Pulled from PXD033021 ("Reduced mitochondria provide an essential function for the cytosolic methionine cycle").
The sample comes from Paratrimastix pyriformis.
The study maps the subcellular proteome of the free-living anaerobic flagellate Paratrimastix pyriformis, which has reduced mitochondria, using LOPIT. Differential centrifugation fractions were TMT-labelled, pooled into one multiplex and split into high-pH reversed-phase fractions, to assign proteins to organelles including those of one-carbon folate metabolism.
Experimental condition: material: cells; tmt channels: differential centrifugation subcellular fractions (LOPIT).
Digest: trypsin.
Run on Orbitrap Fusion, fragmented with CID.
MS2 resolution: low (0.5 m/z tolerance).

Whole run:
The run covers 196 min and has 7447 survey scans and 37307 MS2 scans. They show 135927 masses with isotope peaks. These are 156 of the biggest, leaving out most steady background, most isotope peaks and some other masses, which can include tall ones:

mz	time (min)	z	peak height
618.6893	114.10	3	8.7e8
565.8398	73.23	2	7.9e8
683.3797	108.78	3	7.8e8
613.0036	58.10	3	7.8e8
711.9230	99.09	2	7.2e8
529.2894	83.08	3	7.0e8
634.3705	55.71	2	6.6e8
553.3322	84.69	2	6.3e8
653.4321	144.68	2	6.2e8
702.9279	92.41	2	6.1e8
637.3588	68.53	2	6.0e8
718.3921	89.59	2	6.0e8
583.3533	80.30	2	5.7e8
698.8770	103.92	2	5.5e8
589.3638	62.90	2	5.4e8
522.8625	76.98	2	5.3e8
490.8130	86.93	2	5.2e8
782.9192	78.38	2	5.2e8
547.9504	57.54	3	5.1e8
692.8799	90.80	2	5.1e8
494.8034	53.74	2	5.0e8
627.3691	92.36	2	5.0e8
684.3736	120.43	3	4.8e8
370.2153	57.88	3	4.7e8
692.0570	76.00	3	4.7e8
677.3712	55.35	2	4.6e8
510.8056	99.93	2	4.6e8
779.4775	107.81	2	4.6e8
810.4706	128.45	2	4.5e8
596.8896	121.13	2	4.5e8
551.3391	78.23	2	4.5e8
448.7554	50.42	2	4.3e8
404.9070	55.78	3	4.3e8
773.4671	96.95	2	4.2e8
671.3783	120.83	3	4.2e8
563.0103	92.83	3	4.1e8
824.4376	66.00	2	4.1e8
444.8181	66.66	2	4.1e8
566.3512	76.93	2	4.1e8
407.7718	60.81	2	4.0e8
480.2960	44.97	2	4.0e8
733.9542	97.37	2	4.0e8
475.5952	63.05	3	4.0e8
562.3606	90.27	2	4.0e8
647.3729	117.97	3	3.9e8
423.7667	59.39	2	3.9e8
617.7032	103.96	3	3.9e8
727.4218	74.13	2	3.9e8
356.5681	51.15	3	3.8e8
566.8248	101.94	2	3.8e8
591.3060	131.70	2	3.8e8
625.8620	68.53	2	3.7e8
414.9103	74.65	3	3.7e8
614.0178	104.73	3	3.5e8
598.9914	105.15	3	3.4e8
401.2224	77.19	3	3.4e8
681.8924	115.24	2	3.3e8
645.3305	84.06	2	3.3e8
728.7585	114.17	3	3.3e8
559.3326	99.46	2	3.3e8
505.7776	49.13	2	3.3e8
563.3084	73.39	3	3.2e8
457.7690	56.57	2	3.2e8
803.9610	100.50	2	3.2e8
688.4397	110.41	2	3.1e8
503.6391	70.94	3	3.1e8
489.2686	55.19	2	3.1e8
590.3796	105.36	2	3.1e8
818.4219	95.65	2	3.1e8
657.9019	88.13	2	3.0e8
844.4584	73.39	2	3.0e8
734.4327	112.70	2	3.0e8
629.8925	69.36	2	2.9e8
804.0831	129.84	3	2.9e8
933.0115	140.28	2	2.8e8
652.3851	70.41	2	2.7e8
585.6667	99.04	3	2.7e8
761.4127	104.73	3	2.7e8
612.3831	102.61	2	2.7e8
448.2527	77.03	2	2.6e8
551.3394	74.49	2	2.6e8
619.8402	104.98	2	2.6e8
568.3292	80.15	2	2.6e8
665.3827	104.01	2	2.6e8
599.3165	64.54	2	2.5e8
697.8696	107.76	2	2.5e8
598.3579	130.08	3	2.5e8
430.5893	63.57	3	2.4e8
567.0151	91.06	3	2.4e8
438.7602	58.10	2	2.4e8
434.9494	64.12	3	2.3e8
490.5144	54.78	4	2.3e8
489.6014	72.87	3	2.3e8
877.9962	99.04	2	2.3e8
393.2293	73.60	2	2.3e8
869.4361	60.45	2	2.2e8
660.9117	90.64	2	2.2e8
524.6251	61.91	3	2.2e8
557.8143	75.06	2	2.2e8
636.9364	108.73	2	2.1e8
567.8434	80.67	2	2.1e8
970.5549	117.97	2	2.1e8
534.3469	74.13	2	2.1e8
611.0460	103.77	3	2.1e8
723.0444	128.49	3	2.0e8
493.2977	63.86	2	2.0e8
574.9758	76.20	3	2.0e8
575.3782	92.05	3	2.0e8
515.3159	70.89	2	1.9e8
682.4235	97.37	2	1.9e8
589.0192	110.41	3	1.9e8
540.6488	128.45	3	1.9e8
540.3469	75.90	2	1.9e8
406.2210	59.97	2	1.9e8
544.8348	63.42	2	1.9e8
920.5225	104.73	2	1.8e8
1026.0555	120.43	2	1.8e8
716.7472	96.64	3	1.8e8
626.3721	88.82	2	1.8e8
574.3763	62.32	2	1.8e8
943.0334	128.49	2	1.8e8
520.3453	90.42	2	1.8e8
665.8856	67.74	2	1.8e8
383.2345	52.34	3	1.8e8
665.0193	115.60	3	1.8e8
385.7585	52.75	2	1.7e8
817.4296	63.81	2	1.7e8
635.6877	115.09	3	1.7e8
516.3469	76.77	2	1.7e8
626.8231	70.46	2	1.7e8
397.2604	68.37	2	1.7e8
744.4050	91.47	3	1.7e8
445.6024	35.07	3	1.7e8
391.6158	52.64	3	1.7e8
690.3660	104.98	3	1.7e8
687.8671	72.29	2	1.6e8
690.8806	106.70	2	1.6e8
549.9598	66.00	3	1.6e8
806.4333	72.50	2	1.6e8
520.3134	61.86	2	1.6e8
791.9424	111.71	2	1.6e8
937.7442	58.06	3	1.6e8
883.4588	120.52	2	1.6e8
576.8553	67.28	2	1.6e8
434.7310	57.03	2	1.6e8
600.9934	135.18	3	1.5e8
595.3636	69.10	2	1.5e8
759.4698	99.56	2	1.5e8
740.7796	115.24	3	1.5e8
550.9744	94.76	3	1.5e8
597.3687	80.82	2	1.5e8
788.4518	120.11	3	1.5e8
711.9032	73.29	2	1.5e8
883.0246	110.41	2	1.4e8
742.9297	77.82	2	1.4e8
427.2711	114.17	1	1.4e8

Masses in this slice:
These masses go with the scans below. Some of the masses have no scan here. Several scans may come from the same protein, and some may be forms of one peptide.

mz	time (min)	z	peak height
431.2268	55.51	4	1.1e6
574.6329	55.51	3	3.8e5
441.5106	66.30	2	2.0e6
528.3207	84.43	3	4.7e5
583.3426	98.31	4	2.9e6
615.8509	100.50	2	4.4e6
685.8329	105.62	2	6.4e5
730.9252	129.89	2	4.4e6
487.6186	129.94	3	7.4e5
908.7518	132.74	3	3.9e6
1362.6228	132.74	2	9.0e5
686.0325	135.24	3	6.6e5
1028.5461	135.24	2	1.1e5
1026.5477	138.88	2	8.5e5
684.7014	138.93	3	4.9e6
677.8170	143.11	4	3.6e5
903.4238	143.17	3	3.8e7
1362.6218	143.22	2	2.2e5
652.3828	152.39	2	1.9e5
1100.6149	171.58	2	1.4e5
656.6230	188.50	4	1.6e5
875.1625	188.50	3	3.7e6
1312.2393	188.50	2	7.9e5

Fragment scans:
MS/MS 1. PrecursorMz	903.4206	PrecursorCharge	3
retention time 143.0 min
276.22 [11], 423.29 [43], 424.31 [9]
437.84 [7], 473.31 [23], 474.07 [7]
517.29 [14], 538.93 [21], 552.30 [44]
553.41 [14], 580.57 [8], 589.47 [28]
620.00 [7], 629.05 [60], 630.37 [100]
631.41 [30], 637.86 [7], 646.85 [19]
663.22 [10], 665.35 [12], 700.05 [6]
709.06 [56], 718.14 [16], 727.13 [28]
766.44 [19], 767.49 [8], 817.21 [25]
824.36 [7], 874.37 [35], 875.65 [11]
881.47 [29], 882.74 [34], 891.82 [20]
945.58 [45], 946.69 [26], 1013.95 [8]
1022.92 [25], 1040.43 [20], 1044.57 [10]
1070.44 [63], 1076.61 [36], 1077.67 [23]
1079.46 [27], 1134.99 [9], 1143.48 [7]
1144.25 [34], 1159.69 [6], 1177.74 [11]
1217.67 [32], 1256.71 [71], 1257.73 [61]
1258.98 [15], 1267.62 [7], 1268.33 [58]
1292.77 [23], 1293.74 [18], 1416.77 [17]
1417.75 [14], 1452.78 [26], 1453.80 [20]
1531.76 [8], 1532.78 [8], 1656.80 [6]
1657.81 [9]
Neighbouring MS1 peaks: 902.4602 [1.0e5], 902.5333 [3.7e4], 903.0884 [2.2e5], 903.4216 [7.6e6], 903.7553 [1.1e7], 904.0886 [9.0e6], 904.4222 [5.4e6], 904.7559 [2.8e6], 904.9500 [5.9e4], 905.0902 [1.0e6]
Proposed peptide: (+229.16)-GTEIPFAMTDC(+57.02)PDYDTLEFTR
Probability correct: 0.99
From: DNA helicase (PAPYR_5678, A0ABQ8ULA4)
Explained peaks:
| m/z | ion |
|---|---|
| 276.22 | y2 |
| 423.29 | y3 |
| 424.31 | y3 iso1 |
| 437.84 | b6 2+ |
| 473.31 | b7 2+ |
| 517.29 | b3 |
| 538.93 | b8 2+ |
| 552.30 | y4 |
| 553.41 | y4 iso1 |
| 580.57 | y9 2+ |
| 589.47 | b9 2+ |
| 620.00 | y10-H2O 2+ |
| 629.05 | y10 2+ |
| 630.37 | b4 |
| 631.41 | b4 iso1 |
| 637.86 | b10-H2O 2+ |
| 646.85 | b10 2+ |
| 665.35 | y5 |
| 700.05 | y11-H2O 2+ |
| 709.06 | y11 2+ |
| 718.14 | b11-H2O 2+ |
| 727.13 | b11 2+ |
| 766.44 | y6 |
| 767.49 | y6 iso1 |
| 817.21 | y13 2+ |
| 881.47 | y7 |
| 882.74 | y14 2+ |
| 945.58 | b7 |
| 946.69 | b7 iso1 |
| 1022.92 | b16 2+ |
| 1040.43 | y17 2+ |
| 1044.57 | y8 |
| 1076.61 | b8 |
| 1077.67 | b8 iso1 |
| 1079.46 | b17 2+ |
| 1134.99 | b18-H2O 2+ or b18-NH3 2+ |
| 1143.48 | b18 2+ |
| 1177.74 | b9 |
| 1256.71 | y10 |
| 1257.73 | y10 iso1 |
| 1267.62 | b20 2+ |
| 1292.77 | b10 |
| 1293.74 | b10 iso1 |
| 1416.77 | y11 |
| 1417.75 | y11 iso1 |
| 1452.78 | b11 |
| 1453.80 | b11 iso1 |
| 1531.76 | y12 or b12-H2O |

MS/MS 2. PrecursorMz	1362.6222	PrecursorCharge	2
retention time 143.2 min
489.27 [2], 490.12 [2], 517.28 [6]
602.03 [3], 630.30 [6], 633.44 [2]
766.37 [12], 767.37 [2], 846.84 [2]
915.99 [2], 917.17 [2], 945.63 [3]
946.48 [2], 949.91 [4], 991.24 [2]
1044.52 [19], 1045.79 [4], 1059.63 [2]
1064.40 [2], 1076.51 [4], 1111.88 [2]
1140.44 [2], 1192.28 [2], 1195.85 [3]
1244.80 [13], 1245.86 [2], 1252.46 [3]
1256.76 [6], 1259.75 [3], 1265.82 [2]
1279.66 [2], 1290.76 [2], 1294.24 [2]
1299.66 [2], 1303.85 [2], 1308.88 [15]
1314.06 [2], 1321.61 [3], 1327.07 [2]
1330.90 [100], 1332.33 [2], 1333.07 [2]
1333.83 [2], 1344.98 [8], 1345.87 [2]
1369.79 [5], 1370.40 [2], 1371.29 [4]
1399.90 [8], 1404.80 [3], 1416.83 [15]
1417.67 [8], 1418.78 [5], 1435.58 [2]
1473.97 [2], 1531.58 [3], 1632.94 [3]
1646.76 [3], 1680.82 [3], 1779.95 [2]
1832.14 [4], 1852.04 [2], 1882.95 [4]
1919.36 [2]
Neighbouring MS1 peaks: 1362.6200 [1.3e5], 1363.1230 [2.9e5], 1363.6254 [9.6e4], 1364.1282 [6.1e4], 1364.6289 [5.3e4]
Relative to scan 1, the neutral mass is about 15.99 Da heavier. Shared peaks include scan 1's b3, b4, b7, y6, y8, y10 and y11. Moved by the same mass: that scan's b10 to 1308.88.
Proposed peptide: (+229.16)-GTEIPFAM(+15.99)TDC(+57.02)PDYDTLEFTR
Probability correct: 0.90
From: DNA helicase (PAPYR_5678, A0ABQ8ULA4)
Explained peaks:
| m/z | ion |
|---|---|
| 517.28 | b3 |
| 630.30 | b4 |
| 766.37 | y6 |
| 767.37 | y6 iso1 |
| 945.63 | b7 |
| 946.48 | b7 iso1 |
| 1044.52 | y8 |
| 1256.76 | y10 |
| 1290.76 | b10-H2O |
| 1308.88 | b10 |
| 1416.83 | y11 |
| 1417.67 | y11 iso1 |
| 1531.58 | y12 |
| 1680.82 | b13 |

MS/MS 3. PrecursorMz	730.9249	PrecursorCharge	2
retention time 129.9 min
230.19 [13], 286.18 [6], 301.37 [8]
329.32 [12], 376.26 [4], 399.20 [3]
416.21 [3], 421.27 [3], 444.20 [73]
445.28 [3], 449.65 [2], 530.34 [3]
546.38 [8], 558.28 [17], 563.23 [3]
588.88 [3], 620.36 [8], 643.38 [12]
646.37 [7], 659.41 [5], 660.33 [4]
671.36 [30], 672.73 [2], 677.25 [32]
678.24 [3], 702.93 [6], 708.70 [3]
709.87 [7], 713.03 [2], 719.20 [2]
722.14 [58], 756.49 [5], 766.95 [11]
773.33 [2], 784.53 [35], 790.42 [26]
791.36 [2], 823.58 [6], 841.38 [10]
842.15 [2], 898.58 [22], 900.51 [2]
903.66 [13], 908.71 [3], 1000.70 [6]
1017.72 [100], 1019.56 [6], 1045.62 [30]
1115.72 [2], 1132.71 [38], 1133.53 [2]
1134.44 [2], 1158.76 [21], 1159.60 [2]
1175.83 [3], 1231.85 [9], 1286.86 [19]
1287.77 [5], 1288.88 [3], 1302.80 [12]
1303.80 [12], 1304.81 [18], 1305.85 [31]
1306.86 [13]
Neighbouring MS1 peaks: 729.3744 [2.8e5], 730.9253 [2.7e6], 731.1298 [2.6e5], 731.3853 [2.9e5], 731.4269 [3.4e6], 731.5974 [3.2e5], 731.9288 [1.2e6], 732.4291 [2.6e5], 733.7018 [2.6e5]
Proposed peptide: (+229.16)-VN(+0.98)NLLGGFIQR
Probability correct: 0.99
From: DNA helicase (PAPYR_5678, A0ABQ8ULA4)
Explained peaks:
| m/z | ion |
|---|---|
| 286.18 | y2-NH3 |
| 301.37 | a1 |
| 329.32 | b1 |
| 399.20 | y3-NH3 |
| 444.20 | b2 |
| 445.28 | b2 iso1 |
| 530.34 | a3 |
| 546.38 | y4-NH3 |
| 558.28 | b3 |
| 563.23 | y4 |
| 620.36 | y5 |
| 643.38 | a4 |
| 659.41 | y6-H2O |
| 671.36 | b4 |
| 677.25 | y6 |
| 678.24 | y6 iso1 |
| 722.14 | precursor-H2O 2+ |
| 756.49 | a5 |
| 784.53 | b5 |
| 790.42 | y7 |
| 791.36 | y7 iso1 |
| 823.58 | b6-H2O |
| 841.38 | b6 |
| 898.58 | b7 |
| 903.66 | y8 |
| 1000.70 | y9-NH3 |
| 1017.72 | y9 |
| 1045.62 | b8 |
| 1115.72 | y10-NH3 |
| 1132.71 | y10 |
| 1133.53 | y10 iso1 |
| 1158.76 | b9 |
| 1159.60 | b9 iso1 |
| 1286.86 | b10 |
| 1287.77 | b10 iso1 |

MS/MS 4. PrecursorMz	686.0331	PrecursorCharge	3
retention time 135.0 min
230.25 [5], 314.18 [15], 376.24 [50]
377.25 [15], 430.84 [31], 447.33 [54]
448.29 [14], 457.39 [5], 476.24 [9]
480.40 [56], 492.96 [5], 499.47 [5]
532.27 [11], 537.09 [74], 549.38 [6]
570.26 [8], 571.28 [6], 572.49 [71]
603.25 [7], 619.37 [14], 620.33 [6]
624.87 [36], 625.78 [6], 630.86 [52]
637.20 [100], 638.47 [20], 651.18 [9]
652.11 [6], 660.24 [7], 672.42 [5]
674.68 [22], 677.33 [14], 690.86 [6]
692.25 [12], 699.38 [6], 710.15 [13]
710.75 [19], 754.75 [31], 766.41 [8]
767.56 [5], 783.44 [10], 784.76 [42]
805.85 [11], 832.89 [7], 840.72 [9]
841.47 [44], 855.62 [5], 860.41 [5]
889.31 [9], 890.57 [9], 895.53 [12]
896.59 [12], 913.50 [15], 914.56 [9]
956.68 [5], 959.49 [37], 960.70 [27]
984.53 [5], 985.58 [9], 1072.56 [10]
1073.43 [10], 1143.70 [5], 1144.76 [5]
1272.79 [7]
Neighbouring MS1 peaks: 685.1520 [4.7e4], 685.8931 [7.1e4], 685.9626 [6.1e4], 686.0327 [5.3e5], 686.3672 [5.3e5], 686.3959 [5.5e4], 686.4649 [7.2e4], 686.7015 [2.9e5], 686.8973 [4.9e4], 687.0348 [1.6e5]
Proposed peptide: (+229.16)-EADM(+15.99)PAVLAEFW(+3.99)AK(+229.16)
Probability correct: 0.90
From: DNA helicase (PAPYR_5678, A0ABQ8ULA4)
Explained peaks:
| m/z | ion |
|---|---|
| 376.24 | y1 |
| 377.25 | y1 iso1 |
| 430.84 | b6 2+ |
| 447.33 | y2 |
| 448.29 | y2 iso1 |
| 457.39 | y5 2+ |
| 480.40 | b7 2+ |
| 492.96 | y6 2+ |
| 537.09 | b8 2+ |
| 549.38 | y7 2+ |
| 572.49 | b9 2+ |
| 619.37 | y3-H2O |
| 637.20 | b10 2+ or y3 |
| 692.25 | b4 |
| 710.75 | b11 2+ |
| 766.41 | y4-H2O |
| 767.56 | y4-H2O iso1 |
| 840.72 | b13 2+ or y13-H2O 2+ |
| 860.41 | b6 |
| 895.53 | y5-H2O |
| 913.50 | y5 |
| 914.56 | y5 iso1 |
| 959.49 | b7 |
| 984.53 | y6 |
| 1072.56 | b8 |
| 1143.70 | b9 |
| 1272.79 | b10 |

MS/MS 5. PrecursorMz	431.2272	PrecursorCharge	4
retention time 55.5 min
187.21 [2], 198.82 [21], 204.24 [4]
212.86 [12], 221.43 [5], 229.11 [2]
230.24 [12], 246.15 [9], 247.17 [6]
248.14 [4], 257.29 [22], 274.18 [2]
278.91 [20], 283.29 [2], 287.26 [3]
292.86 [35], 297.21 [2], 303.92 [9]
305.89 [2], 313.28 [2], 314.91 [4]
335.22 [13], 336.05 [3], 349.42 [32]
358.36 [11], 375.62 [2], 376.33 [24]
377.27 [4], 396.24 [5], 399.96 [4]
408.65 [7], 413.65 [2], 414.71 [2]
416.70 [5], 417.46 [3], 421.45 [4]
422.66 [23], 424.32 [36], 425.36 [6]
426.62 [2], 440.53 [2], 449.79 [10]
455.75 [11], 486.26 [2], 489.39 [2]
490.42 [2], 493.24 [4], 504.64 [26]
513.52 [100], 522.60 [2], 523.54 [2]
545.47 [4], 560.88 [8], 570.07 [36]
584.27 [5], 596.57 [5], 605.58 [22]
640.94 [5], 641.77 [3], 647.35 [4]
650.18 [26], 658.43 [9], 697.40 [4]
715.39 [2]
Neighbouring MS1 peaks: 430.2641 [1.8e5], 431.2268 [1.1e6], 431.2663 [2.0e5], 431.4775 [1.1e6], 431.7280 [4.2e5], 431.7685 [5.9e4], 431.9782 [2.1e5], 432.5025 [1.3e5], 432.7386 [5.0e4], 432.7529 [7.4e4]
Proposed peptide: (+229.16)-GHC(+57.02)LYFSDHK(+229.16)
Probability correct: 0.99
From: DNA helicase (PAPYR_5678, A0ABQ8ULA4)
Explained peaks:
| m/z | ion |
|---|---|
| 212.86 | b2 2+ |
| 257.29 | y2 2+ |
| 287.26 | b1 |
| 292.86 | b3 2+ |
| 349.42 | b4 2+ |
| 358.36 | y1-H2O or y4 2+ |
| 376.33 | y1 |
| 377.27 | y1 iso1 |
| 396.24 | a2 |
| 424.32 | b2 |
| 425.36 | b2 iso1 |
| 449.79 | b9 3+ |
| 504.64 | b6 2+ or y6-H2O 2+ |
| 513.52 | y2 or y6 2+ |
| 560.88 | y7-H2O 2+ |
| 570.07 | y7 2+ |
| 584.27 | b3 |
| 605.58 | b8 2+ |
| 650.18 | y8 2+ |
| 715.39 | y4 |

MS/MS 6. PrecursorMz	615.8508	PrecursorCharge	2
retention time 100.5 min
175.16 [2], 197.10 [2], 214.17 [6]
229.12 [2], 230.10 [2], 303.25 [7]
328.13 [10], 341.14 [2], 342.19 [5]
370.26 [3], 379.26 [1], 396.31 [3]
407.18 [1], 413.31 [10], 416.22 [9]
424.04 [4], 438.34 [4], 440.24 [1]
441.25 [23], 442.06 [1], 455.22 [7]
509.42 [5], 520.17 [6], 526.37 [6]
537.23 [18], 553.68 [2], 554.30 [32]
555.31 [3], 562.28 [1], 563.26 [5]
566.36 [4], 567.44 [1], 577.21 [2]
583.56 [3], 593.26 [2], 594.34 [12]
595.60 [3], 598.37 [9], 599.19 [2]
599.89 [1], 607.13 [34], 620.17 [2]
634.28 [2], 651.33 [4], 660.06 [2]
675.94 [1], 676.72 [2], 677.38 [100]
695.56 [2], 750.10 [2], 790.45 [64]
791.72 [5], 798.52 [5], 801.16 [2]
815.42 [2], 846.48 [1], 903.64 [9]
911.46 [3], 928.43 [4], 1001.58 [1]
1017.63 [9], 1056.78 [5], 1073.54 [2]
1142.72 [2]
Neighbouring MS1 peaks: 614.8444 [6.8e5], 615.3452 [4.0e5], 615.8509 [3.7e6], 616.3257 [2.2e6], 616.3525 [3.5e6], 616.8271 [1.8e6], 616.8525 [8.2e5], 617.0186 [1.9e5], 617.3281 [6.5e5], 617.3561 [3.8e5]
Compared with scan 3, the neutral mass is about 230.15 Da lighter. Recurring here: scan 3's y4, y6, y7, y8 and y9. Moved by the same mass: scan 3's b2 to 214.17, b3 to 328.13, b4 to 441.25, b5 to 554.30, b8 to 815.42.
Proposed peptide: VNNLLGGFIQR
Probability correct: 0.99
From: DNA helicase (PAPYR_5678, A0ABQ8ULA4)
Explained peaks:
| m/z | ion |
|---|---|
| 175.16 | y1 |
| 214.17 | b2 |
| 303.25 | y2 |
| 328.13 | b3 |
| 413.31 | a4 |
| 416.22 | y3 |
| 441.25 | b4 |
| 442.06 | b4 iso1 |
| 509.42 | y9 2+ |
| 526.37 | a5 |
| 537.23 | b5-NH3 |
| 554.30 | b5 |
| 555.31 | b5 iso1 |
| 563.26 | y4 |
| 566.36 | y10 2+ |
| 594.34 | b6-NH3 |
| 607.13 | precursor-H2O 2+ |
| 651.33 | b7-NH3 |
| 677.38 | y6 |
| 790.45 | y7 |
| 798.52 | b8-NH3 |
| 815.42 | b8 |
| 903.64 | y8 |
| 911.46 | b9-NH3 |
| 928.43 | b9 |
| 1017.63 | y9 |

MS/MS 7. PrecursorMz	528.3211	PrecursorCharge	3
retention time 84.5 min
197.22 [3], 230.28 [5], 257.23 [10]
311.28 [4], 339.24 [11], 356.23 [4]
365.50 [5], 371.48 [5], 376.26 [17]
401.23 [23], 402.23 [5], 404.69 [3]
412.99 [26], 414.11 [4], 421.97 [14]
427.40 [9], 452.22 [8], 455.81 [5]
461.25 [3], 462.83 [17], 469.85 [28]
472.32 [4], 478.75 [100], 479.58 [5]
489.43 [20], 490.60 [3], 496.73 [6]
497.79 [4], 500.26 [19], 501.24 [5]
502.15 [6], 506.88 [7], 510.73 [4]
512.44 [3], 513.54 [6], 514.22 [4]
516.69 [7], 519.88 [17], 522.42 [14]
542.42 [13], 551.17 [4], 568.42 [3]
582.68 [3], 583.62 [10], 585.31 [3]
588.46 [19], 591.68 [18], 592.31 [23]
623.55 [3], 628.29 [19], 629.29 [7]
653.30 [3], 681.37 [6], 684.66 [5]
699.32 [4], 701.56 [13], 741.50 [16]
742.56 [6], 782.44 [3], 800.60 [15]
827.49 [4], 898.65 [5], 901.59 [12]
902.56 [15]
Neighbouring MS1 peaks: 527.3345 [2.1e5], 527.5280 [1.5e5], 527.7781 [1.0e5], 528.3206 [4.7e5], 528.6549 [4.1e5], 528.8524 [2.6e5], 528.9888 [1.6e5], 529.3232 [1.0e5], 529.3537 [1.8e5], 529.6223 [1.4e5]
Proposed peptide: K(+229.16)NLGSILQVPER
Probability correct: 0.70
Alternatives: (+229.16)-KNLGSILQVPER - 0.10
Too few site-determining ions to place the modification firmly.
From: DNA helicase (PAPYR_5678, A0ABQ8ULA4), if the peptide is right
Explained peaks, assuming the first:
| m/z | ion |
|---|---|
| 401.23 | y3 |
| 402.23 | y3 iso1 |
| 412.99 | b6-H2O 2+ |
| 421.97 | b6 2+ |
| 472.32 | b2 |
| 478.75 | b7 2+ |
| 500.26 | y4 |
| 501.24 | y4 iso1 |
| 522.42 | precursor-H2O 3+ |
| 542.42 | b8 2+ |
| 585.31 | b3 |
| 592.31 | b9 2+ |
| 628.29 | y5 |
| 629.29 | y5 iso1 |
| 741.50 | y6 |
| 742.56 | y6 iso1 |

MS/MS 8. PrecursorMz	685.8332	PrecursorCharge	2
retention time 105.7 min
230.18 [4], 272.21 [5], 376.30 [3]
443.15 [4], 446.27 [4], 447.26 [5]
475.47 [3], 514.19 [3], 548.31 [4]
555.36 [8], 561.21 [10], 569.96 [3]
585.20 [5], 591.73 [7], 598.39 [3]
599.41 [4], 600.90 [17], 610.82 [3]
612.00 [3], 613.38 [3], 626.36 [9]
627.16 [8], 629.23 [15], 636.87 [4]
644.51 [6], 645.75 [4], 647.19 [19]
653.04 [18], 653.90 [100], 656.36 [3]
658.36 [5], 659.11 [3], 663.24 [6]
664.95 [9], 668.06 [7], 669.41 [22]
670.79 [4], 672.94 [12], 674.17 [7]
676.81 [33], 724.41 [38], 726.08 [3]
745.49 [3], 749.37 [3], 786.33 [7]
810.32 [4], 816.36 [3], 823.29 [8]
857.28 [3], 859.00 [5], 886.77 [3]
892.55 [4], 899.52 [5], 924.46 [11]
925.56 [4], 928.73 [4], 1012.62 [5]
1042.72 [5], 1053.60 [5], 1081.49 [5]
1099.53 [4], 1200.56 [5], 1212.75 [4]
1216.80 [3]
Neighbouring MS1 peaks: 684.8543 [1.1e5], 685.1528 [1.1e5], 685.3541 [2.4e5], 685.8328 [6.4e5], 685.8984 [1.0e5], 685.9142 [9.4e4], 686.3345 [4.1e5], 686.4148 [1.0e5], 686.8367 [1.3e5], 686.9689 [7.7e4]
Proposed peptide: GIFETVYDEAAR
Probability correct: 0.99
From: DNA helicase (PAPYR_5678, A0ABQ8ULA4)
Explained peaks:
| m/z | ion |
|---|---|
| 446.27 | y4 |
| 447.26 | b4 |
| 548.31 | b5 |
| 561.21 | y5 |
| 600.90 | y10 2+ |
| 629.23 | b6-H2O |
| 647.19 | b6 |
| 676.81 | precursor-H2O 2+ |
| 724.41 | y6 |
| 810.32 | b7 |
| 823.29 | y7 |
| 924.46 | y8 |
| 1200.56 | y10 |

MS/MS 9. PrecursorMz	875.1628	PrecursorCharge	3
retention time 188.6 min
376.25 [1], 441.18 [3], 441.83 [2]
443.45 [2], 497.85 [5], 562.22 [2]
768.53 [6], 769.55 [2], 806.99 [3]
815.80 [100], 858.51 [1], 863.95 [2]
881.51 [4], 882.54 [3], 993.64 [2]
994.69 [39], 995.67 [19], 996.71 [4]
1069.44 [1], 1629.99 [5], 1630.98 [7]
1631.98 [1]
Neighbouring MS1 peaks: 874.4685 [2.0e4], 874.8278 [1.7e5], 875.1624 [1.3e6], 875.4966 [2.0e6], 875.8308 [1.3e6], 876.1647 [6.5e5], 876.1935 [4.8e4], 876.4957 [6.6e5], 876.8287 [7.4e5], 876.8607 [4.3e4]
Proposed peptide: (+229.16)-VNPLDLLPPSPFNLEWWK(+229.16)
Probability correct: 0.90
From: DNA helicase (PAPYR_5678, A0ABQ8ULA4)
Explained peaks:
| m/z | ion |
|---|---|
| 376.25 | y1 |
| 443.45 | b2 |
| 497.85 | b7 2+ |
| 768.53 | b5 |
| 769.55 | b5 iso1 |
| 815.80 | y11 2+ |
| 881.51 | b6 |
| 882.54 | b6 iso1 |
| 994.69 | b7 |
| 995.67 | b7 iso1 |
| 1629.99 | y11 |

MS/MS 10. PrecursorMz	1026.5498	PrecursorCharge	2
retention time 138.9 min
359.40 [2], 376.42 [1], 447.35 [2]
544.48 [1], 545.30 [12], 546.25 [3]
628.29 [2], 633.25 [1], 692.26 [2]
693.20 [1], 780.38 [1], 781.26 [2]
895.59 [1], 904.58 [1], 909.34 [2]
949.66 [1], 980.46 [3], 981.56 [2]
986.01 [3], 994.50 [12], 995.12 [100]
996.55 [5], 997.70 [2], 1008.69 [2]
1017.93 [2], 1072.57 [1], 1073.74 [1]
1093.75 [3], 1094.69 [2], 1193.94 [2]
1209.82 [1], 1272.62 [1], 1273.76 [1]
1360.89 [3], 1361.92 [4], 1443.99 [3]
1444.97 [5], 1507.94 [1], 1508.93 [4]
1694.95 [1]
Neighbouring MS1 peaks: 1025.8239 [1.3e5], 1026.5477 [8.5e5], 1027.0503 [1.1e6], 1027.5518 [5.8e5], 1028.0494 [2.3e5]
Relative to scan 4, the neutral mass is about 3.99 Da lighter. The peaks in common include that scan's b8, b10 and y2. Shifted by that mass: that scan's y5 to 909.34, y6 to 980.46.
Proposed peptide: (+229.16)-EADM(+15.99)PAVLAEFWAK(+229.16)
Probability correct: 0.90
From: DNA helicase (PAPYR_5678, A0ABQ8ULA4)
Explained peaks:
| m/z | ion |
|---|---|
| 447.35 | y2 |
| 545.30 | b3 |
| 546.25 | b3 iso1 |
| 909.34 | y5 |
| 980.46 | y6 |
| 981.56 | y6 iso1 |
| 1072.57 | b8 |
| 1093.75 | y7 |
| 1094.69 | y7 iso1 |
| 1272.62 | b10 |
| 1273.76 | b10 iso1 |
| 1360.89 | y10 |

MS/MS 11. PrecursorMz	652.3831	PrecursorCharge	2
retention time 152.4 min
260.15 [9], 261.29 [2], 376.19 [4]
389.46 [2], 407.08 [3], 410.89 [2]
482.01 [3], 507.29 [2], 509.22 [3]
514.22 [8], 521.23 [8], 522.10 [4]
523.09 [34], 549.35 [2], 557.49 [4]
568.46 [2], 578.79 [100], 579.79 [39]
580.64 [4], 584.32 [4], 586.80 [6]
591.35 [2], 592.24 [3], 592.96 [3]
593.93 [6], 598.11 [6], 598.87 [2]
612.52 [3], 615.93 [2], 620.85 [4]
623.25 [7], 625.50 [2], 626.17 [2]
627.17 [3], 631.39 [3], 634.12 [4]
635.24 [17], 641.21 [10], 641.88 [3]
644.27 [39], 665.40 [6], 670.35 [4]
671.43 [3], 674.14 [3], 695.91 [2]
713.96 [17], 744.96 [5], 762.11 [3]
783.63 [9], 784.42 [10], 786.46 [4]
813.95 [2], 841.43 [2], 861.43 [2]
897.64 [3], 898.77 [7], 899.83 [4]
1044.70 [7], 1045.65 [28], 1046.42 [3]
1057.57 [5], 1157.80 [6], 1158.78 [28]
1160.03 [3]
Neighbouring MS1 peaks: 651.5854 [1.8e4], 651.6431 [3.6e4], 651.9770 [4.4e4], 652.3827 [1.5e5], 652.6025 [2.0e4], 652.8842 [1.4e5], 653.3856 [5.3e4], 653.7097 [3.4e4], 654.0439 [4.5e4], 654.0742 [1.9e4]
Proposed peptide: (+229.16)-VNNLLGGFIQ
Probability correct: 0.80
From: DNA helicase (PAPYR_5678, A0ABQ8ULA4), if the peptide is right
Explained peaks:
| m/z | ion |
|---|---|
| 260.15 | y2 |
| 521.23 | y5 |
| 557.49 | b3 |
| 644.27 | precursor-NH3 2+ |
| 670.35 | b4 |
| 783.63 | b5 |
| 861.43 | y8 |
| 897.64 | b7 |
| 1044.70 | b8 |
| 1157.80 | b9 |

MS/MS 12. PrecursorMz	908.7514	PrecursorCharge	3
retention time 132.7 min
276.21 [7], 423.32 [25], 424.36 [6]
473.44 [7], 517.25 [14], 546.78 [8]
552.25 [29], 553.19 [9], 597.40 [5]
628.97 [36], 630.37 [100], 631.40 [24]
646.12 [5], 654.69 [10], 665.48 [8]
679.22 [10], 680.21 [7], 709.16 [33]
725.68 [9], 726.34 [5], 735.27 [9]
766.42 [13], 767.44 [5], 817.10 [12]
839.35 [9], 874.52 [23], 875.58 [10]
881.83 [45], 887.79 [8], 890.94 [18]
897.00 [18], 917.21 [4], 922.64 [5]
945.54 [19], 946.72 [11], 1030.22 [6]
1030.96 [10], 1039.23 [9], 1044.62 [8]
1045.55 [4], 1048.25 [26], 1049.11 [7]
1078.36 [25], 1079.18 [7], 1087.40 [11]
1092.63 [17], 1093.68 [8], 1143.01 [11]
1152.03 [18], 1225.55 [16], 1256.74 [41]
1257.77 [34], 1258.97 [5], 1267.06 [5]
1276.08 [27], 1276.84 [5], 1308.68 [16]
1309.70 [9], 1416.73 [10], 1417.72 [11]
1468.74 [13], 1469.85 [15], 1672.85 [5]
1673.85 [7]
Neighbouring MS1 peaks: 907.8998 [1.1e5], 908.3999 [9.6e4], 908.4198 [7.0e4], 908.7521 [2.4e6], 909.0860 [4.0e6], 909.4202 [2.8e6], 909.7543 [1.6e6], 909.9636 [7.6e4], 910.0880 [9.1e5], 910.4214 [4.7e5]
The same neutral mass as scan 2, in a different charge state, but 11 min earlier. The peaks in common include that scan's b3, b4, b7, b10, y6, y8, y10 and y11.
Proposed peptide: (+229.16)-GTEIPFAM(+15.99)TDC(+57.02)PDYDTLEFTR
Probability correct: 0.99
From: DNA helicase (PAPYR_5678, A0ABQ8ULA4)
Explained peaks:
| m/z | ion |
|---|---|
| 276.21 | y2 |
| 423.32 | y3 |
| 424.36 | y3 iso1 |
| 473.44 | b7 2+ |
| 517.25 | b3 |
| 546.78 | b8 2+ |
| 552.25 | y4 |
| 553.19 | y4 iso1 |
| 597.40 | b9 2+ |
| 628.97 | y10 2+ |
| 630.37 | b4 |
| 631.40 | b4 iso1 |
| 654.69 | b10 2+ |
| 665.48 | y5 |
| 709.16 | y11 2+ |
| 735.27 | b11 2+ |
| 766.42 | y6 |
| 767.44 | y6 iso1 |
| 817.10 | y13 2+ |
| 874.52 | b6 |
| 875.58 | b6 iso1 |
| 922.64 | b14 2+ |
| 945.54 | b7 |
| 946.72 | b7 iso1 |
| 1044.62 | y8 |
| 1045.55 | y8 iso1 |
| 1048.25 | y17 2+ |
| 1087.40 | b17 2+ |
| 1092.63 | b8 |
| 1093.68 | b8 iso1 |
| 1256.74 | y10 |
| 1257.77 | y10 iso1 |
| 1308.68 | b10 |
| 1309.70 | b10 iso1 |
| 1416.73 | y11 |
| 1417.72 | y11 iso1 |
| 1468.74 | b11 |
| 1469.85 | b11 iso1 |

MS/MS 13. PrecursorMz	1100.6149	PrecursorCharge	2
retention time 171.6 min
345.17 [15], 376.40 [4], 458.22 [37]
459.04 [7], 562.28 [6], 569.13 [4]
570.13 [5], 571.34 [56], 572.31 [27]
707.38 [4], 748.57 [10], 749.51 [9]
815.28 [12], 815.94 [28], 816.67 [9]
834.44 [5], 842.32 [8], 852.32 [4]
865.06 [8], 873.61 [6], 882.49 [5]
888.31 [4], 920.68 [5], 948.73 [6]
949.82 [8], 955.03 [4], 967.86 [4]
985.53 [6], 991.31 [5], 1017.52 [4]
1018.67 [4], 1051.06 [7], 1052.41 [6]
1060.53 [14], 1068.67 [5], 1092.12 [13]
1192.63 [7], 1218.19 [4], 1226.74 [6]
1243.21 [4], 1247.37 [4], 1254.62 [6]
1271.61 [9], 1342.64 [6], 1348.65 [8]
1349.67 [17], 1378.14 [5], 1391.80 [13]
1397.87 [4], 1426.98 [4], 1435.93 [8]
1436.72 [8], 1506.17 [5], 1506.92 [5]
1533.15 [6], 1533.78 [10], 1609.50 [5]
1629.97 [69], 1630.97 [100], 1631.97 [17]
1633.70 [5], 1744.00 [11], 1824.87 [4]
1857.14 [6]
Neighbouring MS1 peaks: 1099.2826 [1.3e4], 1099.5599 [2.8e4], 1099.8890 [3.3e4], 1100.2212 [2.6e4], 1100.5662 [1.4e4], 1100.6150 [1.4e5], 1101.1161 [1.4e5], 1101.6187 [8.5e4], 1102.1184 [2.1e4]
Against scan 9, the neutral mass is about 423.25 Da lighter. Recurring here: scan 9's y1 and y11. Shifted by that mass: scan 9's b5 to 345.17 (b1 here), b6 to 458.22 (b2 here), b7 to 571.34 (b3 here).
Proposed peptide: (+229.16)-DLLPPSPFNLEWWK(+229.16)
Probability correct: 0.99
From: DNA helicase (PAPYR_5678, A0ABQ8ULA4)
Explained peaks:
| m/z | ion |
|---|---|
| 345.17 | b1 |
| 376.40 | y1 |
| 458.22 | b2 |
| 459.04 | b2 iso1 |
| 562.28 | y2 |
| 571.34 | b3 |
| 572.31 | b3 iso1 |
| 748.57 | y3 |
| 815.28 | y11 2+ |
| 834.44 | b6-H2O |
| 949.82 | b7 |
| 1068.67 | a8 |
| 1192.63 | b9-H2O |
| 1348.65 | y8 |
| 1629.97 | y11 |
| 1824.87 | b13 |

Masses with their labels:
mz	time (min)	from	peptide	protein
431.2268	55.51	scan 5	(+229.16)-GHC(+57.02)LYFSDHK(+229.16)	DNA helicase (A0ABQ8ULA4)
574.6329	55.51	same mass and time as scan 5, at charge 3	(+229.16)-GHC(+57.02)LYFSDHK(+229.16)	DNA helicase (A0ABQ8ULA4)
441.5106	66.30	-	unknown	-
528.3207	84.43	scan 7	K(+229.16)NLGSILQVPER (uncertain)	DNA helicase (A0ABQ8ULA4), if the peptide is right
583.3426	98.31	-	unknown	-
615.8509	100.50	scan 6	VNNLLGGFIQR	DNA helicase (A0ABQ8ULA4)
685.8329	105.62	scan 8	GIFETVYDEAAR	DNA helicase (A0ABQ8ULA4)
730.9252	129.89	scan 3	(+229.16)-VN(+0.98)NLLGGFIQR	DNA helicase (A0ABQ8ULA4)
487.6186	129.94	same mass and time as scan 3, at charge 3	(+229.16)-VN(+0.98)NLLGGFIQR	DNA helicase (A0ABQ8ULA4)
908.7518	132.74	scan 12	(+229.16)-GTEIPFAM(+15.99)TDC(+57.02)PDYDTLEFTR	DNA helicase (A0ABQ8ULA4)
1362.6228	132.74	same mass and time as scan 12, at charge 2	(+229.16)-GTEIPFAM(+15.99)TDC(+57.02)PDYDTLEFTR	DNA helicase (A0ABQ8ULA4)
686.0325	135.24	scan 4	(+229.16)-EADM(+15.99)PAVLAEFW(+3.99)AK(+229.16)	DNA helicase (A0ABQ8ULA4)
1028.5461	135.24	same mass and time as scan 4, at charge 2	(+229.16)-EADM(+15.99)PAVLAEFW(+3.99)AK(+229.16)	DNA helicase (A0ABQ8ULA4)
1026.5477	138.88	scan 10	(+229.16)-EADM(+15.99)PAVLAEFWAK(+229.16)	DNA helicase (A0ABQ8ULA4)
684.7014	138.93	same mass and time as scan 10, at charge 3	(+229.16)-EADM(+15.99)PAVLAEFWAK(+229.16)	DNA helicase (A0ABQ8ULA4)
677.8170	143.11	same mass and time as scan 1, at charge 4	(+229.16)-GTEIPFAMTDC(+57.02)PDYDTLEFTR	DNA helicase (A0ABQ8ULA4)
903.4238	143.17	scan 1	(+229.16)-GTEIPFAMTDC(+57.02)PDYDTLEFTR	DNA helicase (A0ABQ8ULA4)
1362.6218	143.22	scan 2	(+229.16)-GTEIPFAM(+15.99)TDC(+57.02)PDYDTLEFTR	DNA helicase (A0ABQ8ULA4)
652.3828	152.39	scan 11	(+229.16)-VNNLLGGFIQ (uncertain)	DNA helicase (A0ABQ8ULA4), if the peptide is right
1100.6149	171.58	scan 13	(+229.16)-DLLPPSPFNLEWWK(+229.16)	DNA helicase (A0ABQ8ULA4)
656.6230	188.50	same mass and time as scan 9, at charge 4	(+229.16)-VNPLDLLPPSPFNLEWWK(+229.16)	DNA helicase (A0ABQ8ULA4)
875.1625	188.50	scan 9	(+229.16)-VNPLDLLPPSPFNLEWWK(+229.16)	DNA helicase (A0ABQ8ULA4)
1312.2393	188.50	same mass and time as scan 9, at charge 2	(+229.16)-VNPLDLLPPSPFNLEWWK(+229.16)	DNA helicase (A0ABQ8ULA4)

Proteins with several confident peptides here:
- Scans 1, 2, 3, 4, 5, 6, 8, 9, 10, 12 and 13: 7 peptides of DNA helicase (PAPYR_5678, A0ABQ8ULA4). These scans cover residues 1071-1082, 1164-1181, 1189-1202, 1210-1219, 1230-1240 and 1271-1291 of its 1495 residues. Scans 7 and 11 may belong here too.